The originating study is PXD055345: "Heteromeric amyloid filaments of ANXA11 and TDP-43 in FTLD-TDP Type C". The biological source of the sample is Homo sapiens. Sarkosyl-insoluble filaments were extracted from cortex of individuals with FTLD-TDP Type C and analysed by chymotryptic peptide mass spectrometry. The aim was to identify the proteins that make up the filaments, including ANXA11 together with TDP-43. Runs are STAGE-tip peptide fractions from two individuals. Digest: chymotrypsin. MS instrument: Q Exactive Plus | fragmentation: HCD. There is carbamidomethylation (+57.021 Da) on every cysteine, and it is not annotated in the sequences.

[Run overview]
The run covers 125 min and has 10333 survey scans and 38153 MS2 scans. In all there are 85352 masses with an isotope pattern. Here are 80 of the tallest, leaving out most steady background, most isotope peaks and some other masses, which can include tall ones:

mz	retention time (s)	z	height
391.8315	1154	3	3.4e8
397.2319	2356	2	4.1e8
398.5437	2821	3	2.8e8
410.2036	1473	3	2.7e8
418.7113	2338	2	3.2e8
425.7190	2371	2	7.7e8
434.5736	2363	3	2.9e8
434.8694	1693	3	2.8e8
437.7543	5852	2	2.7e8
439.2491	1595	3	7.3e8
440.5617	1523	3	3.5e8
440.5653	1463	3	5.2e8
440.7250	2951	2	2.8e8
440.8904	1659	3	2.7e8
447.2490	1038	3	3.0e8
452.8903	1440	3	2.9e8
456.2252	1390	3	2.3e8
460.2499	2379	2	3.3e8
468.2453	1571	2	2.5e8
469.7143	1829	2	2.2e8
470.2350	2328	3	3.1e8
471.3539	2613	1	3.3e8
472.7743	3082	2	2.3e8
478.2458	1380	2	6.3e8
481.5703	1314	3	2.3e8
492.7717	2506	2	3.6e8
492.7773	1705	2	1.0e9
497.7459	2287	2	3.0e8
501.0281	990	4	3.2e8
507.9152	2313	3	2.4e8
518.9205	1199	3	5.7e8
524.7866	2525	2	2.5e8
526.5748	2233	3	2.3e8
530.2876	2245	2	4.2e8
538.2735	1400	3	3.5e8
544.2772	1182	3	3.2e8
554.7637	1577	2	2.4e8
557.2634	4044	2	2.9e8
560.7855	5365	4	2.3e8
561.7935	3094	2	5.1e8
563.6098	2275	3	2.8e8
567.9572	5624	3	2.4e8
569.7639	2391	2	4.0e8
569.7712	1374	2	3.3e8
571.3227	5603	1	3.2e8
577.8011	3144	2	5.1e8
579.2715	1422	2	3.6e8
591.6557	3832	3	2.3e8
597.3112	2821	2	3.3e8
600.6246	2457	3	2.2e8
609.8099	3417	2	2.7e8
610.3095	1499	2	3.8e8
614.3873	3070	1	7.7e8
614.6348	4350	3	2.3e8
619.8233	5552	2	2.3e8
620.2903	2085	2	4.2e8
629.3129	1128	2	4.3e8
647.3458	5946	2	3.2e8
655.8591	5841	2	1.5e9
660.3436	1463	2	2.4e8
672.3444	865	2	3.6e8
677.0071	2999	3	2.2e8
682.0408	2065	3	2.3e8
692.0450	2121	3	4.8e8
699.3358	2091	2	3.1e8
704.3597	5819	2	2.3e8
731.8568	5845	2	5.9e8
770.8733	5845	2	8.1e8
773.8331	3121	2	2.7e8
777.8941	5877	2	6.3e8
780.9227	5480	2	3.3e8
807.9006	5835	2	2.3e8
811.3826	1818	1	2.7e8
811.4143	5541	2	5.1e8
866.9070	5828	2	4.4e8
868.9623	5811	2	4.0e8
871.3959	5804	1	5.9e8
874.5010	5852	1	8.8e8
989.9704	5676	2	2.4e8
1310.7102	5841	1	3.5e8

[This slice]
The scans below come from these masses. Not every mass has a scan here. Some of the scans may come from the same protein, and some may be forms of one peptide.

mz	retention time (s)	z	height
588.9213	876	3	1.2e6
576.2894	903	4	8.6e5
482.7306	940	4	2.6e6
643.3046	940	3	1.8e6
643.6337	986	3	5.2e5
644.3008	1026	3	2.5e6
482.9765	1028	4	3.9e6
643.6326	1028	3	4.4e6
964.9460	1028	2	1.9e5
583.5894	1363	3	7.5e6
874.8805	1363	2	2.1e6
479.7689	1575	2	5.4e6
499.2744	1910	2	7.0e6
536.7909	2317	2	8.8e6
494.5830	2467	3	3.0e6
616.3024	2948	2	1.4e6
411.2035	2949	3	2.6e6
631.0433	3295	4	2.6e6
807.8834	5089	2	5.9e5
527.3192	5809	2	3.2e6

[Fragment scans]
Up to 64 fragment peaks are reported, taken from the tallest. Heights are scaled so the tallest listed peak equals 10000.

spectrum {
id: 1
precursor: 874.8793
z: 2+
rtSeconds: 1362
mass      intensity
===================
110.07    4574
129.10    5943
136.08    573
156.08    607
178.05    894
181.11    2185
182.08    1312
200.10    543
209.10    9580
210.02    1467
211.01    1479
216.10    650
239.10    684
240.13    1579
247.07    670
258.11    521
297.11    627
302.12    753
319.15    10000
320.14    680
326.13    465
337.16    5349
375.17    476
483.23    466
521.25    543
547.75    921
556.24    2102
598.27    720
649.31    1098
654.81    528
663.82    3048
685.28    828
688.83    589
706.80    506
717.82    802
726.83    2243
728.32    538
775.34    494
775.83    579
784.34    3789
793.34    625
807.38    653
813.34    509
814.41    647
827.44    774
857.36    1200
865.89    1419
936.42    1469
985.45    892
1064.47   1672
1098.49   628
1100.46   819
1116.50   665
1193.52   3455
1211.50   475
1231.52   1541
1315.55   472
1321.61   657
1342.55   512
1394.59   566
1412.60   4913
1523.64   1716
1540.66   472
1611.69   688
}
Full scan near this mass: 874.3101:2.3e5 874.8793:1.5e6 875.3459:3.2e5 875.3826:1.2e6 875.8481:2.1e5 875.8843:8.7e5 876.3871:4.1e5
Likeliest peptide: HAQPSQGTEQEKMDY
Match probability: 99%
Protein: Rap guanine nucleotide exchange factor 4 (RAPGEF4, Q8WZA2)
Assignments: H immonium at 110.07; Y immonium at 136.08; a2+ at 181.11; y1+ at 182.08; internal AQ at 200.10; b2+ at 209.10; internal SQ at 216.10; internal MD at 247.07; internal EQ at 258.11; y2+ at 297.11; b3-H2O+ at 319.15; b3-NH3+ at 320.14; b3+ at 337.16; internal KMD at 375.17; b5+ at 521.25; y4+ at 556.24; b6+ at 649.31; y5+ at 685.28; y12++ at 706.80; b13-H2O++ at 717.82; b13++ at 726.83; b14-H2O++ at 775.34; b14-NH3++ at 775.83; b14++ at 784.34; b8+ at 807.38; y6+ at 813.34; b9+ at 936.42; b10+ at 1064.47; y9+ at 1100.46; b11+ at 1193.52; y11+ at 1315.55; b12+ at 1321.61; y12-H2O+ at 1394.59; y12+ at 1412.60; y13-NH3+ at 1523.64; y13+ at 1540.66; y14+ at 1611.69

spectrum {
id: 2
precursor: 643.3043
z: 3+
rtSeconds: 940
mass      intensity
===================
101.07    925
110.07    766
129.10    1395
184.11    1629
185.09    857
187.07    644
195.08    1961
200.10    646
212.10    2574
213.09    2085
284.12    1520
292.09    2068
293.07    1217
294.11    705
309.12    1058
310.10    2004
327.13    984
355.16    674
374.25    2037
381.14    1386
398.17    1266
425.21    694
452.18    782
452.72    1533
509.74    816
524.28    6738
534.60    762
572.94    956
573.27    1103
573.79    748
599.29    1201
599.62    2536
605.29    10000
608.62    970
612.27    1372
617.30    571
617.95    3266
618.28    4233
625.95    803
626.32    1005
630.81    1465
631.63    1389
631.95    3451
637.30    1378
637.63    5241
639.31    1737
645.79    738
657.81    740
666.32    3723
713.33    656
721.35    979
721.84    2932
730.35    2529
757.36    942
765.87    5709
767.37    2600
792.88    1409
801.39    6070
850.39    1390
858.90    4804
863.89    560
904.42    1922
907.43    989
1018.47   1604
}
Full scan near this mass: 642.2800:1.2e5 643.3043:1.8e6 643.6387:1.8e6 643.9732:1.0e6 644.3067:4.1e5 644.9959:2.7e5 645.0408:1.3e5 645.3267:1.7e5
Likeliest peptide: NPDAAQANKNHQDVRSY
Match probability: 99%
Protein: Rap guanine nucleotide exchange factor 4 (RAPGEF4, Q8WZA2)
Assignments: Q immonium at 101.07; H immonium at 110.07; a2+ at 184.11; internal PD-CO at 185.09; internal DA at 187.07; b2-NH3+ at 195.08; internal AQ at 200.10; b2+ at 212.10; internal PD at 213.09; internal PDA at 284.12; b3-H2O+ at 309.12; b3-NH3+ at 310.10; b3+ at 327.13; internal PDAA at 355.16; b4-NH3+ at 381.14; b4+ at 398.17; y3+ at 425.21; b5-NH3+ at 452.18; y7++ at 452.72; y8++ at 509.74; y4+ at 524.28; y14+++ at 534.60; y15+++ at 572.94; y15+++ M+1 at 573.27; y9++ at 573.79; y16+++ at 605.29; y10++ at 630.81; precursor-H2O+++ at 637.30; precursor-NH3+++ at 637.63; y5+ at 639.31; y11-NH3++ at 657.81; y11++ at 666.32; y12-H2O++ at 721.35; y12-NH3++ at 721.84; y12++ at 730.35; y13-NH3++ at 757.36; y13++ at 765.87; y6+ at 767.37; y14-NH3++ at 792.88; y14++ at 801.39; y15-NH3++ at 850.39; y15++ at 858.90; y7+ at 904.42; y16++ at 907.43; y8+ at 1018.47

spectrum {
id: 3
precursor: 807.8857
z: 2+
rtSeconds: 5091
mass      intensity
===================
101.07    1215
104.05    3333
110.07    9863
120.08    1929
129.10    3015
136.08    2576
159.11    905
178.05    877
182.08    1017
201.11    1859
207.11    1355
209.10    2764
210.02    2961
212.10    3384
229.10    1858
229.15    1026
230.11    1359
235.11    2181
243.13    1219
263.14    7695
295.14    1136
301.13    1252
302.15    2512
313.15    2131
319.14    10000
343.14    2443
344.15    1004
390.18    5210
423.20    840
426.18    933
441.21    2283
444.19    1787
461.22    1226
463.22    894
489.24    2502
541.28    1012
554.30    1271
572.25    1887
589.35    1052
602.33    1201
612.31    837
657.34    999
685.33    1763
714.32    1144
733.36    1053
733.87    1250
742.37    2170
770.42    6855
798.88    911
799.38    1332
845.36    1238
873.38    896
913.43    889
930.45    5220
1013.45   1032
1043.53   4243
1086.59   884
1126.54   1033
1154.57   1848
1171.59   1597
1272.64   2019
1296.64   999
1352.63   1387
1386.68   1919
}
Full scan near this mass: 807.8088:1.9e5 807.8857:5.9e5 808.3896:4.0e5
Likeliest peptide: MPNTQLCPALVAHY
Match probability: 90%
Protein: Rap guanine nucleotide exchange factor 4 (RAPGEF4, Q8WZA2)
Assignments: Q immonium at 101.07; M immonium at 104.05; H immonium at 110.07; Y immonium at 136.08; y1+ at 182.08; a2+ at 201.11; internal AH at 209.10; internal PN at 212.10; b2+ at 229.10; internal TQ at 230.11; internal PNT-H2O at 295.14; y2-H2O+ at 301.13; internal PNT at 313.15; y2+ at 319.14; b3+ at 343.14; internal NTQ at 344.15; y3+ at 390.18; b4-H2O+ at 426.18; internal PNTQ at 441.21; b4+ at 444.19; y4+ at 489.24; b5+ at 572.25; internal PALVAH at 589.35; y5+ at 602.33; a6+ at 657.34; b6+ at 685.33; internal PNTQLC at 714.32; y13-H2O++ at 733.36; y13-H2O++ M+1 at 733.87; y13++ at 742.37; y7+ at 770.42; precursor-NH3++ at 799.38; b7+ at 845.36; y8+ at 930.45; b9+ at 1013.45; y9+ at 1043.53; b10+ at 1126.54; y10-NH3+ at 1154.57; y10+ at 1171.59; y11+ at 1272.64; b12+ at 1296.64; y12+ at 1386.68

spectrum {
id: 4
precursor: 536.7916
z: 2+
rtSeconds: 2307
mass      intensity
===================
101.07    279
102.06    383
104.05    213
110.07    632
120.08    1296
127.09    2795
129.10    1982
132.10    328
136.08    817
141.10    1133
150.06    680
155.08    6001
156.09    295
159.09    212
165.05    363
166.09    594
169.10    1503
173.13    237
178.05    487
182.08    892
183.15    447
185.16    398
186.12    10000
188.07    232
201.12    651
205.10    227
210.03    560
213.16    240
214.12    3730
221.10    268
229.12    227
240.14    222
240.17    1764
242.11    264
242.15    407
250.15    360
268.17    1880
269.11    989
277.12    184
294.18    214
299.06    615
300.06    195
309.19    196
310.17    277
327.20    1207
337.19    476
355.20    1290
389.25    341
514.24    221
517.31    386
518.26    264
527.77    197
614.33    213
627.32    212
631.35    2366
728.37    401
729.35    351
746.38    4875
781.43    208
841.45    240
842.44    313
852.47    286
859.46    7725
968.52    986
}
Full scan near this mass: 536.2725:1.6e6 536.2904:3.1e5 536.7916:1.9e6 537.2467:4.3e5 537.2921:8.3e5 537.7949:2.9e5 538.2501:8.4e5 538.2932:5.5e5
Likeliest peptide: NVIDNQRTL
Match probability: 99%
Protein: Rap guanine nucleotide exchange factor 4 (RAPGEF4, Q8WZA2)
Assignments: Q immonium at 101.07; y1+ at 132.10; internal VI-CO at 185.16; a2+ at 186.12; internal ID-CO at 201.12; internal VI at 213.16; b2+ at 214.12; internal ID at 229.12; y4-H2O++ at 250.15; b3-H2O+ at 309.19; b3-NH3+ at 310.17; b3+ at 327.20; y3+ at 389.25; y4+ at 517.31; y5-NH3+ at 614.33; y5+ at 631.35; y6-H2O+ at 728.37; y6-NH3+ at 729.35; y6+ at 746.38; y7-H2O+ at 841.45; y7-NH3+ at 842.44; y7+ at 859.46

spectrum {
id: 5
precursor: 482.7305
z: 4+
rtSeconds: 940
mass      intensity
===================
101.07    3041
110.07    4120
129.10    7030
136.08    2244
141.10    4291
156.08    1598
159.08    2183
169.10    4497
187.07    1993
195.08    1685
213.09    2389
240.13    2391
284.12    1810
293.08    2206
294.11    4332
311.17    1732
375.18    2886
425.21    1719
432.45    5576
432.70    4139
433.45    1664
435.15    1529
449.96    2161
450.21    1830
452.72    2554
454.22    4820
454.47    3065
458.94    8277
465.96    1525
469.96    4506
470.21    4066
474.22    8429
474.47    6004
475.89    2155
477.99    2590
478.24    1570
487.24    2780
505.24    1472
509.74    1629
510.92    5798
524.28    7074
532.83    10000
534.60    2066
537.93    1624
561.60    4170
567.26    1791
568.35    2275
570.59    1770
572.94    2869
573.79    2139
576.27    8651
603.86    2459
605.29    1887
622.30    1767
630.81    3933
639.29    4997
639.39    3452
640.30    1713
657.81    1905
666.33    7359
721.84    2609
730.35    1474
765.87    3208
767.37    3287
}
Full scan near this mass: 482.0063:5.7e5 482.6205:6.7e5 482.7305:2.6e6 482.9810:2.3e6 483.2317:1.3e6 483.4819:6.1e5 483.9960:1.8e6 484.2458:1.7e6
The same neutral mass as scan 2, in a different charge state and at about the same time. Recurring here: scan 2's y9++, y10++, y11++, y12++, y13++, y14+++, y15+++ and y16+++.
Likeliest peptide: NPDAAQANKNHQDVRSY
Match probability: 99%
Protein: Rap guanine nucleotide exchange factor 4 (RAPGEF4, Q8WZA2)
Assignments: Q immonium at 101.07; H immonium at 110.07; Y immonium at 136.08; b2-NH3+ at 195.08; internal PDA at 284.12; y6-H2O++ at 375.18; y3+ at 425.21; y7++ at 452.72; y16++++ at 454.22; y16++++ M+1 at 454.47; y12+++ at 487.24; y8++ at 509.74; y13+++ at 510.92; y4+ at 524.28; y14+++ at 534.60; y15+++ at 572.94; y9++ at 573.79; y16+++ at 605.29; y10++ at 630.81; y11-NH3++ at 657.81; y11++ at 666.33; y12-NH3++ at 721.84; y12++ at 730.35; y13++ at 765.87; y6+ at 767.37

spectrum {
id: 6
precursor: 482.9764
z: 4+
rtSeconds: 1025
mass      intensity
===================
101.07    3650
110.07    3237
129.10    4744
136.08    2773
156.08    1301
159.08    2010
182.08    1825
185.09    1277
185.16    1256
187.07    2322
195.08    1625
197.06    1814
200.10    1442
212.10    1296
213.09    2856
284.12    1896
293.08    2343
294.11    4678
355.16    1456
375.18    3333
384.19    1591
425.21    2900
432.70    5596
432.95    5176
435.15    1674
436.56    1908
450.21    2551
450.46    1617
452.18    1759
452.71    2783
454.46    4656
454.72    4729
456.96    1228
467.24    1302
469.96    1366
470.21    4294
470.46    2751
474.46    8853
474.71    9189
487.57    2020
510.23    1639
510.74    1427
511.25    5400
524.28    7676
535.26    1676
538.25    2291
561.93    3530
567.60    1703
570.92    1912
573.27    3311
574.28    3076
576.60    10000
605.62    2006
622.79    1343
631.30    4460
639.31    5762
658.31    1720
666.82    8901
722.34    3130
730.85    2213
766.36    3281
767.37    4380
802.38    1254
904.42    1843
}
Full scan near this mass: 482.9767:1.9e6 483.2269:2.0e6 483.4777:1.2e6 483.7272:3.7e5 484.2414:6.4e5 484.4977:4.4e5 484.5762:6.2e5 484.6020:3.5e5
Relative to scan 5, this peptide measures about 0.98 Da heavier. The peaks in common include scan 5's y3+, y4+, y6+ and y7++. Moved by the same mass, divided by the ion's charge: scan 5's y8++ to 510.23, y9++ to 574.28, y10++ to 631.30, y11++ to 666.82, y12++ to 730.85.
Likeliest peptide: NPDAAQANKN[Deamidated]HQDVRSY
Match probability: 95%
Protein: Rap guanine nucleotide exchange factor 4 (RAPGEF4, Q8WZA2)
Assignments: Q immonium at 101.07; H immonium at 110.07; Y immonium at 136.08; internal DA-CO at 159.08; y1+ at 182.08; internal PD-CO at 185.09; internal DA at 187.07; b2-NH3+ at 195.08; internal AQ at 200.10; b2+ at 212.10; internal PD at 213.09; internal PDA at 284.12; internal PDAA at 355.16; y6-H2O++ at 375.18; y6++ at 384.19; y3+ at 425.21; b5-NH3+ at 452.18; y7++ at 452.71; y16++++ at 454.46; y16++++ M+1 at 454.72; y12+++ at 487.57; y8++ at 510.23; y13+++ at 511.25; y4+ at 524.28; y15+++ at 573.27; y9++ at 574.28; y16+++ at 605.62; y10-NH3++ at 622.79; y10++ at 631.30; y5+ at 639.31; y11-NH3++ at 658.31; y11++ at 666.82; y12-NH3++ at 722.34; y12++ at 730.85; y13++ at 766.36; y6+ at 767.37; y7+ at 904.42

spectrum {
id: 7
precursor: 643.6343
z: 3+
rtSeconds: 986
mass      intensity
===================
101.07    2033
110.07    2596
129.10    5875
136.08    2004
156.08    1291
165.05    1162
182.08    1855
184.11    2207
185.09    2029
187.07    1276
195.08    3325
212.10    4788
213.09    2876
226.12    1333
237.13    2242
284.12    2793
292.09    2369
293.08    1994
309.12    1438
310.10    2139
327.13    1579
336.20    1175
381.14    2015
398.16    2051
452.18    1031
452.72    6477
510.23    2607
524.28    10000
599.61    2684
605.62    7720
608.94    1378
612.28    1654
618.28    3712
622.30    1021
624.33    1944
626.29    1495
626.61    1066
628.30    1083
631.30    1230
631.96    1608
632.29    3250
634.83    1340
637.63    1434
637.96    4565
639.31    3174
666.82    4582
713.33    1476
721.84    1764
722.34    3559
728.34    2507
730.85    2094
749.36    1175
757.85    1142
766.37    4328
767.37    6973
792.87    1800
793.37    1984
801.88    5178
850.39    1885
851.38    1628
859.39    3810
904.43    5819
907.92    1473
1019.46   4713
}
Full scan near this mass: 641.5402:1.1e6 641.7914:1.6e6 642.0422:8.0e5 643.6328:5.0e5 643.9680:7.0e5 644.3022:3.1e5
The same neutral mass as scan 6, at another charge. Recurring here: scan 6's y7+, y7++, y8++, y10++, y11++, y12++, y13++ and y16+++.
Likeliest peptide: NPDAAQANKN[Deamidated]HQDVRSY
Match probability: 99%
Protein: Rap guanine nucleotide exchange factor 4 (RAPGEF4, Q8WZA2)
Assignments: Q immonium at 101.07; H immonium at 110.07; Y immonium at 136.08; y1+ at 182.08; a2+ at 184.11; internal PD-CO at 185.09; internal DA at 187.07; b2-NH3+ at 195.08; b2+ at 212.10; internal PD at 213.09; internal PDA at 284.12; b3-H2O+ at 309.12; b3-NH3+ at 310.10; b3+ at 327.13; b4-NH3+ at 381.14; b4+ at 398.16; b5-NH3+ at 452.18; y7++ at 452.72; y8++ at 510.23; y4+ at 524.28; y16+++ at 605.62; y10-H2O++ at 622.30; y10++ at 631.30; precursor-H2O+++ at 637.63; precursor-NH3+++ at 637.96; y5+ at 639.31; y11++ at 666.82; y12-H2O++ at 721.84; y12-NH3++ at 722.34; y12++ at 730.85; y6-H2O+ at 749.36; y13-NH3++ at 757.85; y13++ at 766.37; y6+ at 767.37; y14-H2O++ at 792.87; y14-NH3++ at 793.37; y14++ at 801.88; y15-H2O++ at 850.39; y15++ at 859.39; y7+ at 904.43; y16++ at 907.92; y8+ at 1019.46

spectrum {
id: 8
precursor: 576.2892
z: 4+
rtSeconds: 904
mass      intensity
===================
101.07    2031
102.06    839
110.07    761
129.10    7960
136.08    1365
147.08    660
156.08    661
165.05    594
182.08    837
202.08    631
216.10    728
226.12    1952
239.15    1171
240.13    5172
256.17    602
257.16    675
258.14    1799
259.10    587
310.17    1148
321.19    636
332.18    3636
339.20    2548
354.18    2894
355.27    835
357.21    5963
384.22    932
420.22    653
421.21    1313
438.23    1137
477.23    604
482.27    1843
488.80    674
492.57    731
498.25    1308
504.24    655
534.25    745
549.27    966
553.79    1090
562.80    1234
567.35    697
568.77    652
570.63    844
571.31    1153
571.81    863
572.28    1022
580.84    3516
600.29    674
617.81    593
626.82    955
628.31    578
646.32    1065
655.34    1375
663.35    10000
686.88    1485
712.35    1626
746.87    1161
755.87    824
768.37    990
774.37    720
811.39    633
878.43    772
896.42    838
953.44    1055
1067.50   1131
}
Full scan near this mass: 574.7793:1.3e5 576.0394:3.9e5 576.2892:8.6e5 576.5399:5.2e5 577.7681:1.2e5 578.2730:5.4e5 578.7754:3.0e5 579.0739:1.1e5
Likeliest peptide: EKVPAGNRASNQGNSQPQQKY selected as M+1
Match probability: 99%
Protein: Rap guanine nucleotide exchange factor 4 (RAPGEF4, Q8WZA2)
Assignments: Q immonium at 101.07; a1+ at 102.06; Y immonium at 136.08; y2-NH3++ at 147.08; y1+ at 182.08; internal SN at 202.08; internal SQ at 216.10; internal QP at 226.12; b2-H2O+ at 240.13; internal QK at 257.16; b2+ at 258.14; internal GNS at 259.10; y2+ at 310.17; y5++ at 332.18; b3-H2O+ at 339.20; internal QPQ at 354.18; b3+ at 357.21; y3-H2O+ at 420.22; y3-NH3+ at 421.21; y3+ at 438.23; internal PQQK at 482.27; b15+++ at 504.24; y4-NH3+ at 549.27; b11-H2O++ at 553.79; b11++ at 562.80; b12-H2O++ at 617.81; b12++ at 626.82; y5-NH3+ at 646.32; b13++ at 655.34; y5+ at 663.35; b14++ at 712.35; b15-H2O++ at 746.87; b15++ at 755.87; y6-NH3+ at 774.37; b16-NH3++ at 811.39; y7+ at 878.43

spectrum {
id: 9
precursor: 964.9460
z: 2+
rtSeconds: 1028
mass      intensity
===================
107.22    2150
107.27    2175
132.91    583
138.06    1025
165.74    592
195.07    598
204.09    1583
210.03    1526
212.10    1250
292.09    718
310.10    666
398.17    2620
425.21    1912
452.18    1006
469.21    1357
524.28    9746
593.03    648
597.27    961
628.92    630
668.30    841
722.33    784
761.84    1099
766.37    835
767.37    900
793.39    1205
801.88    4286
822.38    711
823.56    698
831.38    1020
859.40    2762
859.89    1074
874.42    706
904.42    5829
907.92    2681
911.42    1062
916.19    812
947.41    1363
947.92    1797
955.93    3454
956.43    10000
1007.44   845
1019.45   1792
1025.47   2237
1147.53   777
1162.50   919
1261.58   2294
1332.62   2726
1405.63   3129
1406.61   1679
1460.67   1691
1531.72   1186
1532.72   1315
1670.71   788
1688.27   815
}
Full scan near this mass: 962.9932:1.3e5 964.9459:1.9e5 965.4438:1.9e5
Same neutral mass as scan 6, in a different charge state and at about the same time. The peaks in common include that scan's b2+, y3+, y4+, y6+, y7+ and y13++.
Likeliest peptide: NPDAAQANKN[Deamidated]HQDVRSY
Match probability: 98%
Protein: Rap guanine nucleotide exchange factor 4 (RAPGEF4, Q8WZA2)
Assignments: b2-NH3+ at 195.07; b2+ at 212.10; b3-NH3+ at 310.10; b4+ at 398.17; y3+ at 425.21; b5-NH3+ at 452.18; b5+ at 469.21; y4+ at 524.28; b6+ at 597.27; b7+ at 668.30; y12-NH3++ at 722.33; y13++ at 766.37; y6+ at 767.37; y14-NH3++ at 793.39; y14++ at 801.88; b15-NH3++ at 822.38; y15++ at 859.40; b16++ at 874.42; y7+ at 904.42; y16++ at 907.92; precursor-H2O++ at 955.93; precursor-NH3++ at 956.43; b10-H2O+ at 1007.44; y8+ at 1019.45; b10+ at 1025.47; y9+ at 1147.53; y10+ at 1261.58; y11+ at 1332.62; b13+ at 1405.63; y12+ at 1460.67; y13+ at 1531.72; y13+ M+1 at 1532.72

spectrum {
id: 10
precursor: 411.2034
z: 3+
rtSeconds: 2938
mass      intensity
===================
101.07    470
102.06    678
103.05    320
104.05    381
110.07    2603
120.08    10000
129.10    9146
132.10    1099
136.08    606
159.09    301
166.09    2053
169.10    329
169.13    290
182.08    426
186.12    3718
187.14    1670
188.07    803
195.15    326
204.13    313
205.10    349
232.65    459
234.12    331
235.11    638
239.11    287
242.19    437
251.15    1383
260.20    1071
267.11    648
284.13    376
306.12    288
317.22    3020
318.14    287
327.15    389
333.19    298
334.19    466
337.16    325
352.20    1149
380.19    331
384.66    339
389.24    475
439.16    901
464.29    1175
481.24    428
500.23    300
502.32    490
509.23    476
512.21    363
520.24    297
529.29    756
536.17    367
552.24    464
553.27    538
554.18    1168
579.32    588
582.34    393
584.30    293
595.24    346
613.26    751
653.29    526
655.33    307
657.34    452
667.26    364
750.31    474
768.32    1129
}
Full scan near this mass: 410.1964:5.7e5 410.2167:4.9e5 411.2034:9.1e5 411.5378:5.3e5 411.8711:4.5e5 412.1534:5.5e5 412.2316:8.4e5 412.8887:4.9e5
Likeliest peptide: TLHEGDDFGKL
Match probability: 99%
Protein: Rap guanine nucleotide exchange factor 4 (RAPGEF4, Q8WZA2)
Assignments: E immonium at 102.06; H immonium at 110.07; F immonium at 120.08; y1+ at 132.10; internal GK at 186.12; a2+ at 187.14; internal FG at 205.10; y4++ at 232.65; internal HE-CO at 239.11; y2-H2O+ at 242.19; internal LH at 251.15; y2+ at 260.20; internal HE at 267.11; y3+ at 317.22; b6-H2O++ at 318.14; b6++ at 327.15; internal FGK at 333.19; b3-H2O+ at 334.19; b3+ at 352.20; internal LHE at 380.19; b7++ at 384.66; internal HEGD at 439.16; y4+ at 464.29; b4+ at 481.24; y9-H2O++ at 500.23; y9++ at 509.23; y5+ at 579.32; b6+ at 653.29; b7-H2O+ at 750.31; b7+ at 768.32

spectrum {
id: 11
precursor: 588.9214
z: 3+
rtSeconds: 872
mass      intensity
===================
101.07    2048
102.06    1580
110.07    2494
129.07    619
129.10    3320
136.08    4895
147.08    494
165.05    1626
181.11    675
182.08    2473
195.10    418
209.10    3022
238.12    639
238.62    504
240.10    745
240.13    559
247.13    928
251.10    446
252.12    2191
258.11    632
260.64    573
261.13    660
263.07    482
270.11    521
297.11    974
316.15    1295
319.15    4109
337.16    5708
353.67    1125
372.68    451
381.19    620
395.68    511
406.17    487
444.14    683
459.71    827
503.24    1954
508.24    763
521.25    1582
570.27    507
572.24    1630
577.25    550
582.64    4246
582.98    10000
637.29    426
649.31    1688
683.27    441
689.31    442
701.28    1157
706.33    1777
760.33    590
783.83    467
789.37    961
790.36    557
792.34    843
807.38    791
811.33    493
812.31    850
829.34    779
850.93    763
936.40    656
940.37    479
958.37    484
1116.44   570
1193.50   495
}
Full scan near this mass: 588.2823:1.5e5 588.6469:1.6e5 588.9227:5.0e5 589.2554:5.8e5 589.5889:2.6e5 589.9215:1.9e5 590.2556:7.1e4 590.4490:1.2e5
Compared with scan 1, this peptide measures about 16.00 Da heavier. Shared peaks include that scan's b3+, b5+, b6+, b8+, b9+, b11+, y1+ and y2+. Moved by the same mass, divided by the ion's charge: scan 1's b14++ to 792.34, y4+ to 572.24, y5+ to 701.28, y6+ to 829.34, y9+ to 1116.44.
Likeliest peptide: HAQPSQGTEQEKM[Oxidation]DY
Match probability: 99%
Protein: Rap guanine nucleotide exchange factor 4 (RAPGEF4, Q8WZA2)
Assignments: Q immonium at 101.07; E immonium at 102.06; H immonium at 110.07; Y immonium at 136.08; a2+ at 181.11; y1+ at 182.08; b2+ at 209.10; internal EQ-H2O at 240.10; b5-H2O++ at 252.12; internal EQ at 258.11; b5++ at 261.13; internal M[Oxidation]D at 263.07; y2+ at 297.11; b6-H2O++ at 316.15; b3-H2O+ at 319.15; b3+ at 337.16; b7++ at 353.67; b8-NH3++ at 395.68; y6-H2O++ at 406.17; y3+ at 444.14; b9-H2O++ at 459.71; b5-H2O+ at 503.24; y4-CH4SO+ at 508.24; b5+ at 521.25; y4+ at 572.24; y5-CH4SO+ at 637.29; b6+ at 649.31; y5-H2O+ at 683.27; b7-NH3+ at 689.31; y5+ at 701.28; b7+ at 706.33; b14-NH3++ at 783.83; b8-H2O+ at 789.37; b8-NH3+ at 790.36; b14++ at 792.34; b8+ at 807.38; y6-H2O+ at 811.33; y6-NH3+ at 812.31; y6+ at 829.34; b9+ at 936.40; y7-H2O+ at 940.37; y7+ at 958.37; y9+ at 1116.44; b11+ at 1193.50

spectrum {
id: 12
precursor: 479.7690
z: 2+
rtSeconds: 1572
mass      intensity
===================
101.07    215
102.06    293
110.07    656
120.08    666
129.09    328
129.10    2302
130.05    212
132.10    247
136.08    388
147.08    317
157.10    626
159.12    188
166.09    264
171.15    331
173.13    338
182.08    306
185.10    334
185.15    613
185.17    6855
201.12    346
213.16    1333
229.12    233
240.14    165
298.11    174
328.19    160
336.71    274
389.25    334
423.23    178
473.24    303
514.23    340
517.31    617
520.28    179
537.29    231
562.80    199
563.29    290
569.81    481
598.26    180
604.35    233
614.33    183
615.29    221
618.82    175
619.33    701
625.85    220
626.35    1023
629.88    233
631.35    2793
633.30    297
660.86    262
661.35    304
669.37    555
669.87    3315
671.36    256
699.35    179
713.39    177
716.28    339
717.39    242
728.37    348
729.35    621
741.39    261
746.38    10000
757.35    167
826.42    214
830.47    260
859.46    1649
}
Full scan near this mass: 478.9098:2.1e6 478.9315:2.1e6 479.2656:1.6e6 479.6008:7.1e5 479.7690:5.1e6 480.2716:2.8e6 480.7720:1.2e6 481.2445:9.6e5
Against scan 4, the neutral mass is about 114.05 Da lighter. Recurring here: that scan's y3+, y4+, y5+, y6+ and y7+. Moved by the same mass: scan 4's b3+ to 213.16 (b2+ here).
Likeliest peptide: VIDNQRTL
Match probability: 99%
Protein: Rap guanine nucleotide exchange factor 4 (RAPGEF4, Q8WZA2)
Assignments: a2+ at 185.17; b2+ at 213.16; b3+ at 328.19; y3+ at 389.25; y4+ at 517.31; y5-NH3+ at 614.33; y5+ at 631.35; y6-H2O+ at 728.37; y6-NH3+ at 729.35; y6+ at 746.38; y7+ at 859.46

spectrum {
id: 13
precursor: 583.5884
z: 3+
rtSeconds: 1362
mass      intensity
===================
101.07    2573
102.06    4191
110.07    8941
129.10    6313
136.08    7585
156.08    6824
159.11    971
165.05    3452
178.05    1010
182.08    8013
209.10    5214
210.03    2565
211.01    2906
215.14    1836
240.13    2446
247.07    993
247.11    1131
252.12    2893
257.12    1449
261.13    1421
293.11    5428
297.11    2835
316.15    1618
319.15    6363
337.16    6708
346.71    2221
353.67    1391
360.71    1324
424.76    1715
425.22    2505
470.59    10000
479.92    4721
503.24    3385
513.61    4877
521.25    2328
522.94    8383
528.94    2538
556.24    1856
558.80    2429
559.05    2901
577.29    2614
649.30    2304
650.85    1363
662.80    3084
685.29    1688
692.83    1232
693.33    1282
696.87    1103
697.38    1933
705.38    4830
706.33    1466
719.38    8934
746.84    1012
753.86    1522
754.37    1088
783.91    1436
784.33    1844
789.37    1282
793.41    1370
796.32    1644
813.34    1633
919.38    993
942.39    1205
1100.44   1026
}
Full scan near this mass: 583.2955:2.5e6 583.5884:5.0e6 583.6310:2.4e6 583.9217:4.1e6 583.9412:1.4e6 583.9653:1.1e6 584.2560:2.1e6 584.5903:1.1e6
The same neutral mass as scan 1, in a different charge state and at about the same time. The peaks in common include scan 1's b3+, b5+, b6+, y1+, y2+, y4+, y5+ and y6+.
Likeliest peptide: HAQPSQGTEQEKMDY
Match probability: 99%
Protein: Rap guanine nucleotide exchange factor 4 (RAPGEF4, Q8WZA2)
Assignments: Q immonium at 101.07; E immonium at 102.06; H immonium at 110.07; Y immonium at 136.08; y1+ at 182.08; b2+ at 209.10; b5-H2O++ at 252.12; b5++ at 261.13; y2+ at 297.11; b6-H2O++ at 316.15; b3-H2O+ at 319.15; b3+ at 337.16; b7++ at 353.67; b5-H2O+ at 503.24; b5+ at 521.25; y4+ at 556.24; b6+ at 649.30; y5+ at 685.29; b7+ at 706.33; b8-H2O+ at 789.37; y6-NH3+ at 796.32; y6+ at 813.34; b9-NH3+ at 919.38; y7+ at 942.39

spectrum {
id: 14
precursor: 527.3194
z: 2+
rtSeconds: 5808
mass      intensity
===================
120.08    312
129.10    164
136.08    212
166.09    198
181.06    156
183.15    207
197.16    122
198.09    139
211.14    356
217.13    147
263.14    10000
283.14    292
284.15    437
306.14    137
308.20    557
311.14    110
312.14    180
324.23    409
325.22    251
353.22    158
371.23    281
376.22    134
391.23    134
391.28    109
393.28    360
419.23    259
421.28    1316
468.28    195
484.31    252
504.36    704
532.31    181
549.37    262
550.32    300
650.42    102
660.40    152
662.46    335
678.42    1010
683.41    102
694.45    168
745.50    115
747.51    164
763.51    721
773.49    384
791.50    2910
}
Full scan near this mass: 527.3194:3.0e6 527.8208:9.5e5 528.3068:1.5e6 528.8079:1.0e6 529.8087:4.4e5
Likeliest peptide: KLEPPLIPF
Match probability: 99%
Protein: Rap guanine nucleotide exchange factor 4 (RAPGEF4, Q8WZA2)
Assignments: F immonium at 120.08; y1+ at 166.09; internal PL-CO at 183.15; internal PL at 211.14; y2+ at 263.14; internal PPL at 308.20; internal PLI at 324.23; b3-H2O+ at 353.22; b3+ at 371.23; y3+ at 376.22; internal PPLI at 421.28; b4+ at 468.28; a6+ at 650.42; b6-H2O+ at 660.40; b6+ at 678.42; y6+ at 683.41; a7+ at 763.51; b7-H2O+ at 773.49; b7+ at 791.50

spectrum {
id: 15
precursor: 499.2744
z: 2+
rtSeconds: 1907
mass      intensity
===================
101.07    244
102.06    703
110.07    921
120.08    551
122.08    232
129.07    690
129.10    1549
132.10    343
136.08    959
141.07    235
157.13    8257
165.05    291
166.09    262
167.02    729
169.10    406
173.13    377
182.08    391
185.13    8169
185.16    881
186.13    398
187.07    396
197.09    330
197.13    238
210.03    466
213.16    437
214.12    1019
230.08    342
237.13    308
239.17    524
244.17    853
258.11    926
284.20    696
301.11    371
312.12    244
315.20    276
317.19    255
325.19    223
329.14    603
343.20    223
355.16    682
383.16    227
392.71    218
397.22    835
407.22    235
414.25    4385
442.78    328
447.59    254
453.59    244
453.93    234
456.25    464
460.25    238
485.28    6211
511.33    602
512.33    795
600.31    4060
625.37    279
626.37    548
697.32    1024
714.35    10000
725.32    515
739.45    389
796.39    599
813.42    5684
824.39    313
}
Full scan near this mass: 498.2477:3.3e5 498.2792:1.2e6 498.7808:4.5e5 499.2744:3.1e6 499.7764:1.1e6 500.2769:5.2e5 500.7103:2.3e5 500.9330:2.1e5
Likeliest peptide: ALVNDAPRAA
Match probability: 99%
Protein: Rap guanine nucleotide exchange factor 4 (RAPGEF4, Q8WZA2) (or a close relative)
Assignments: a2+ at 157.13; internal AP at 169.10; b2+ at 185.13; internal LV-CO at 185.16; internal DA at 187.07; internal LV at 213.16; internal VN at 214.12; internal ND at 230.08; b3+ at 284.20; internal NDA at 301.11; y3+ at 317.19; internal VND at 329.14; y4-NH3+ at 397.22; y8++ at 407.22; y4+ at 414.25; y5+ at 485.28; y6+ at 600.31; y7-NH3+ at 697.32; y7+ at 714.35; y8-NH3+ at 796.39; y8+ at 813.42

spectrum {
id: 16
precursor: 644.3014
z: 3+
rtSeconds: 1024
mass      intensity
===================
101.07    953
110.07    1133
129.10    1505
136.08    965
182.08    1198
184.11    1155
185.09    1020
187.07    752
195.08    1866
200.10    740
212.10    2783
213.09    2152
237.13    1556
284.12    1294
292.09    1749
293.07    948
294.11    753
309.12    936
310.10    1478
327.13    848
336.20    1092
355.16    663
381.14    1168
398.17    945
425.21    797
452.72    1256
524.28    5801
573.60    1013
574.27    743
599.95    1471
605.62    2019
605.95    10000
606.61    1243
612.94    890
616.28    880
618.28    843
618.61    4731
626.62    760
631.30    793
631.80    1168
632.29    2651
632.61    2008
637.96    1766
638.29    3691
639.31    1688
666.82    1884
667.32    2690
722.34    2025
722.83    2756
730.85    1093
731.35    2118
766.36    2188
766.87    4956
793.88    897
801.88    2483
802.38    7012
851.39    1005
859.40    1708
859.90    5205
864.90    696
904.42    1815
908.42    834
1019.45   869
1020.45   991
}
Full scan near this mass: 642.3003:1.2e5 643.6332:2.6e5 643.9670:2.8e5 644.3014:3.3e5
Likeliest peptide: NPDAAQANKN[Deamidated]HQDVRSY selected as M+2
Match probability: 90%
Protein: Rap guanine nucleotide exchange factor 4 (RAPGEF4, Q8WZA2)
Assignments: Q immonium at 101.07; H immonium at 110.07; Y immonium at 136.08; y1+ at 182.08; a2+ at 184.11; b2-NH3+ at 195.08; b2+ at 212.10; internal PDA at 284.12; b3-H2O+ at 309.12; b3-NH3+ at 310.10; b3+ at 327.13; internal PDAA at 355.16; b4-NH3+ at 381.14; b4+ at 398.17; y3+ at 425.21; y7++ at 452.72; y4+ at 524.28; y9++ at 574.27; y16+++ at 605.62; y16+++ M+1 at 605.95; y10++ at 631.30; y10++ M+1 at 631.80; precursor-NH3+++ at 637.96; precursor-NH3+++ M+1 at 638.29; y5+ at 639.31; y11++ at 666.82; y11++ M+1 at 667.32; y12-NH3++ at 722.34; y12-NH3++ M+1 at 722.83; y12++ at 730.85; y12++ M+1 at 731.35; y13++ at 766.36; y13++ M+1 at 766.87; y14++ at 801.88; y14++ M+1 at 802.38; y15++ at 859.40; y15++ M+1 at 859.90; y7+ at 904.42; y8+ at 1019.45; y8+ M+1 at 1020.45

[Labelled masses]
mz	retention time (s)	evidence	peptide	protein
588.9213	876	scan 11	HAQPSQGTEQEKM[Oxidation]DY	RAPGEF4
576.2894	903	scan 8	EKVPAGNRASNQGNSQPQQKY selected as M+1	RAPGEF4
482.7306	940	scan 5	NPDAAQANKNHQDVRSY	RAPGEF4
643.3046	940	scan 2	NPDAAQANKNHQDVRSY	RAPGEF4
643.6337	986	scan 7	NPDAAQANKN[Deamidated]HQDVRSY	RAPGEF4
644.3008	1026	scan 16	NPDAAQANKN[Deamidated]HQDVRSY selected as M+2	RAPGEF4
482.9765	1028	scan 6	NPDAAQANKN[Deamidated]HQDVRSY	RAPGEF4
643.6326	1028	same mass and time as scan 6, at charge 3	NPDAAQANKN[Deamidated]HQDVRSY	RAPGEF4
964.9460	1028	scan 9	NPDAAQANKN[Deamidated]HQDVRSY	RAPGEF4
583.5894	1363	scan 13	HAQPSQGTEQEKMDY	RAPGEF4
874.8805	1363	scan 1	HAQPSQGTEQEKMDY	RAPGEF4
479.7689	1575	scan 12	VIDNQRTL	RAPGEF4
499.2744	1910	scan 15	ALVNDAPRAA	RAPGEF4 (or a close relative)
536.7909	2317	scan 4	NVIDNQRTL	RAPGEF4
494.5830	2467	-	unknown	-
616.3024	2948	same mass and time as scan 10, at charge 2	TLHEGDDFGKL	RAPGEF4
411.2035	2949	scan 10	TLHEGDDFGKL	RAPGEF4
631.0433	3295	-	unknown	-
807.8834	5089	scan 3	MPNTQLCPALVAHY	RAPGEF4
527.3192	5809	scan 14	KLEPPLIPF	RAPGEF4

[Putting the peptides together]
- Scans 1, 2, 3, 4, 5, 6, 7, 8, 9, 10, 11, 12, 13, 14, 15 and 16: 9 peptides of Rap guanine nucleotide exchange factor 4 (RAPGEF4, Q8WZA2). These scans cover residues 414-434, 478-498, 541-569, 915-923, 970-986 and 991-999 of its 1011 residues. 1 of the peptides could also come from a close relative.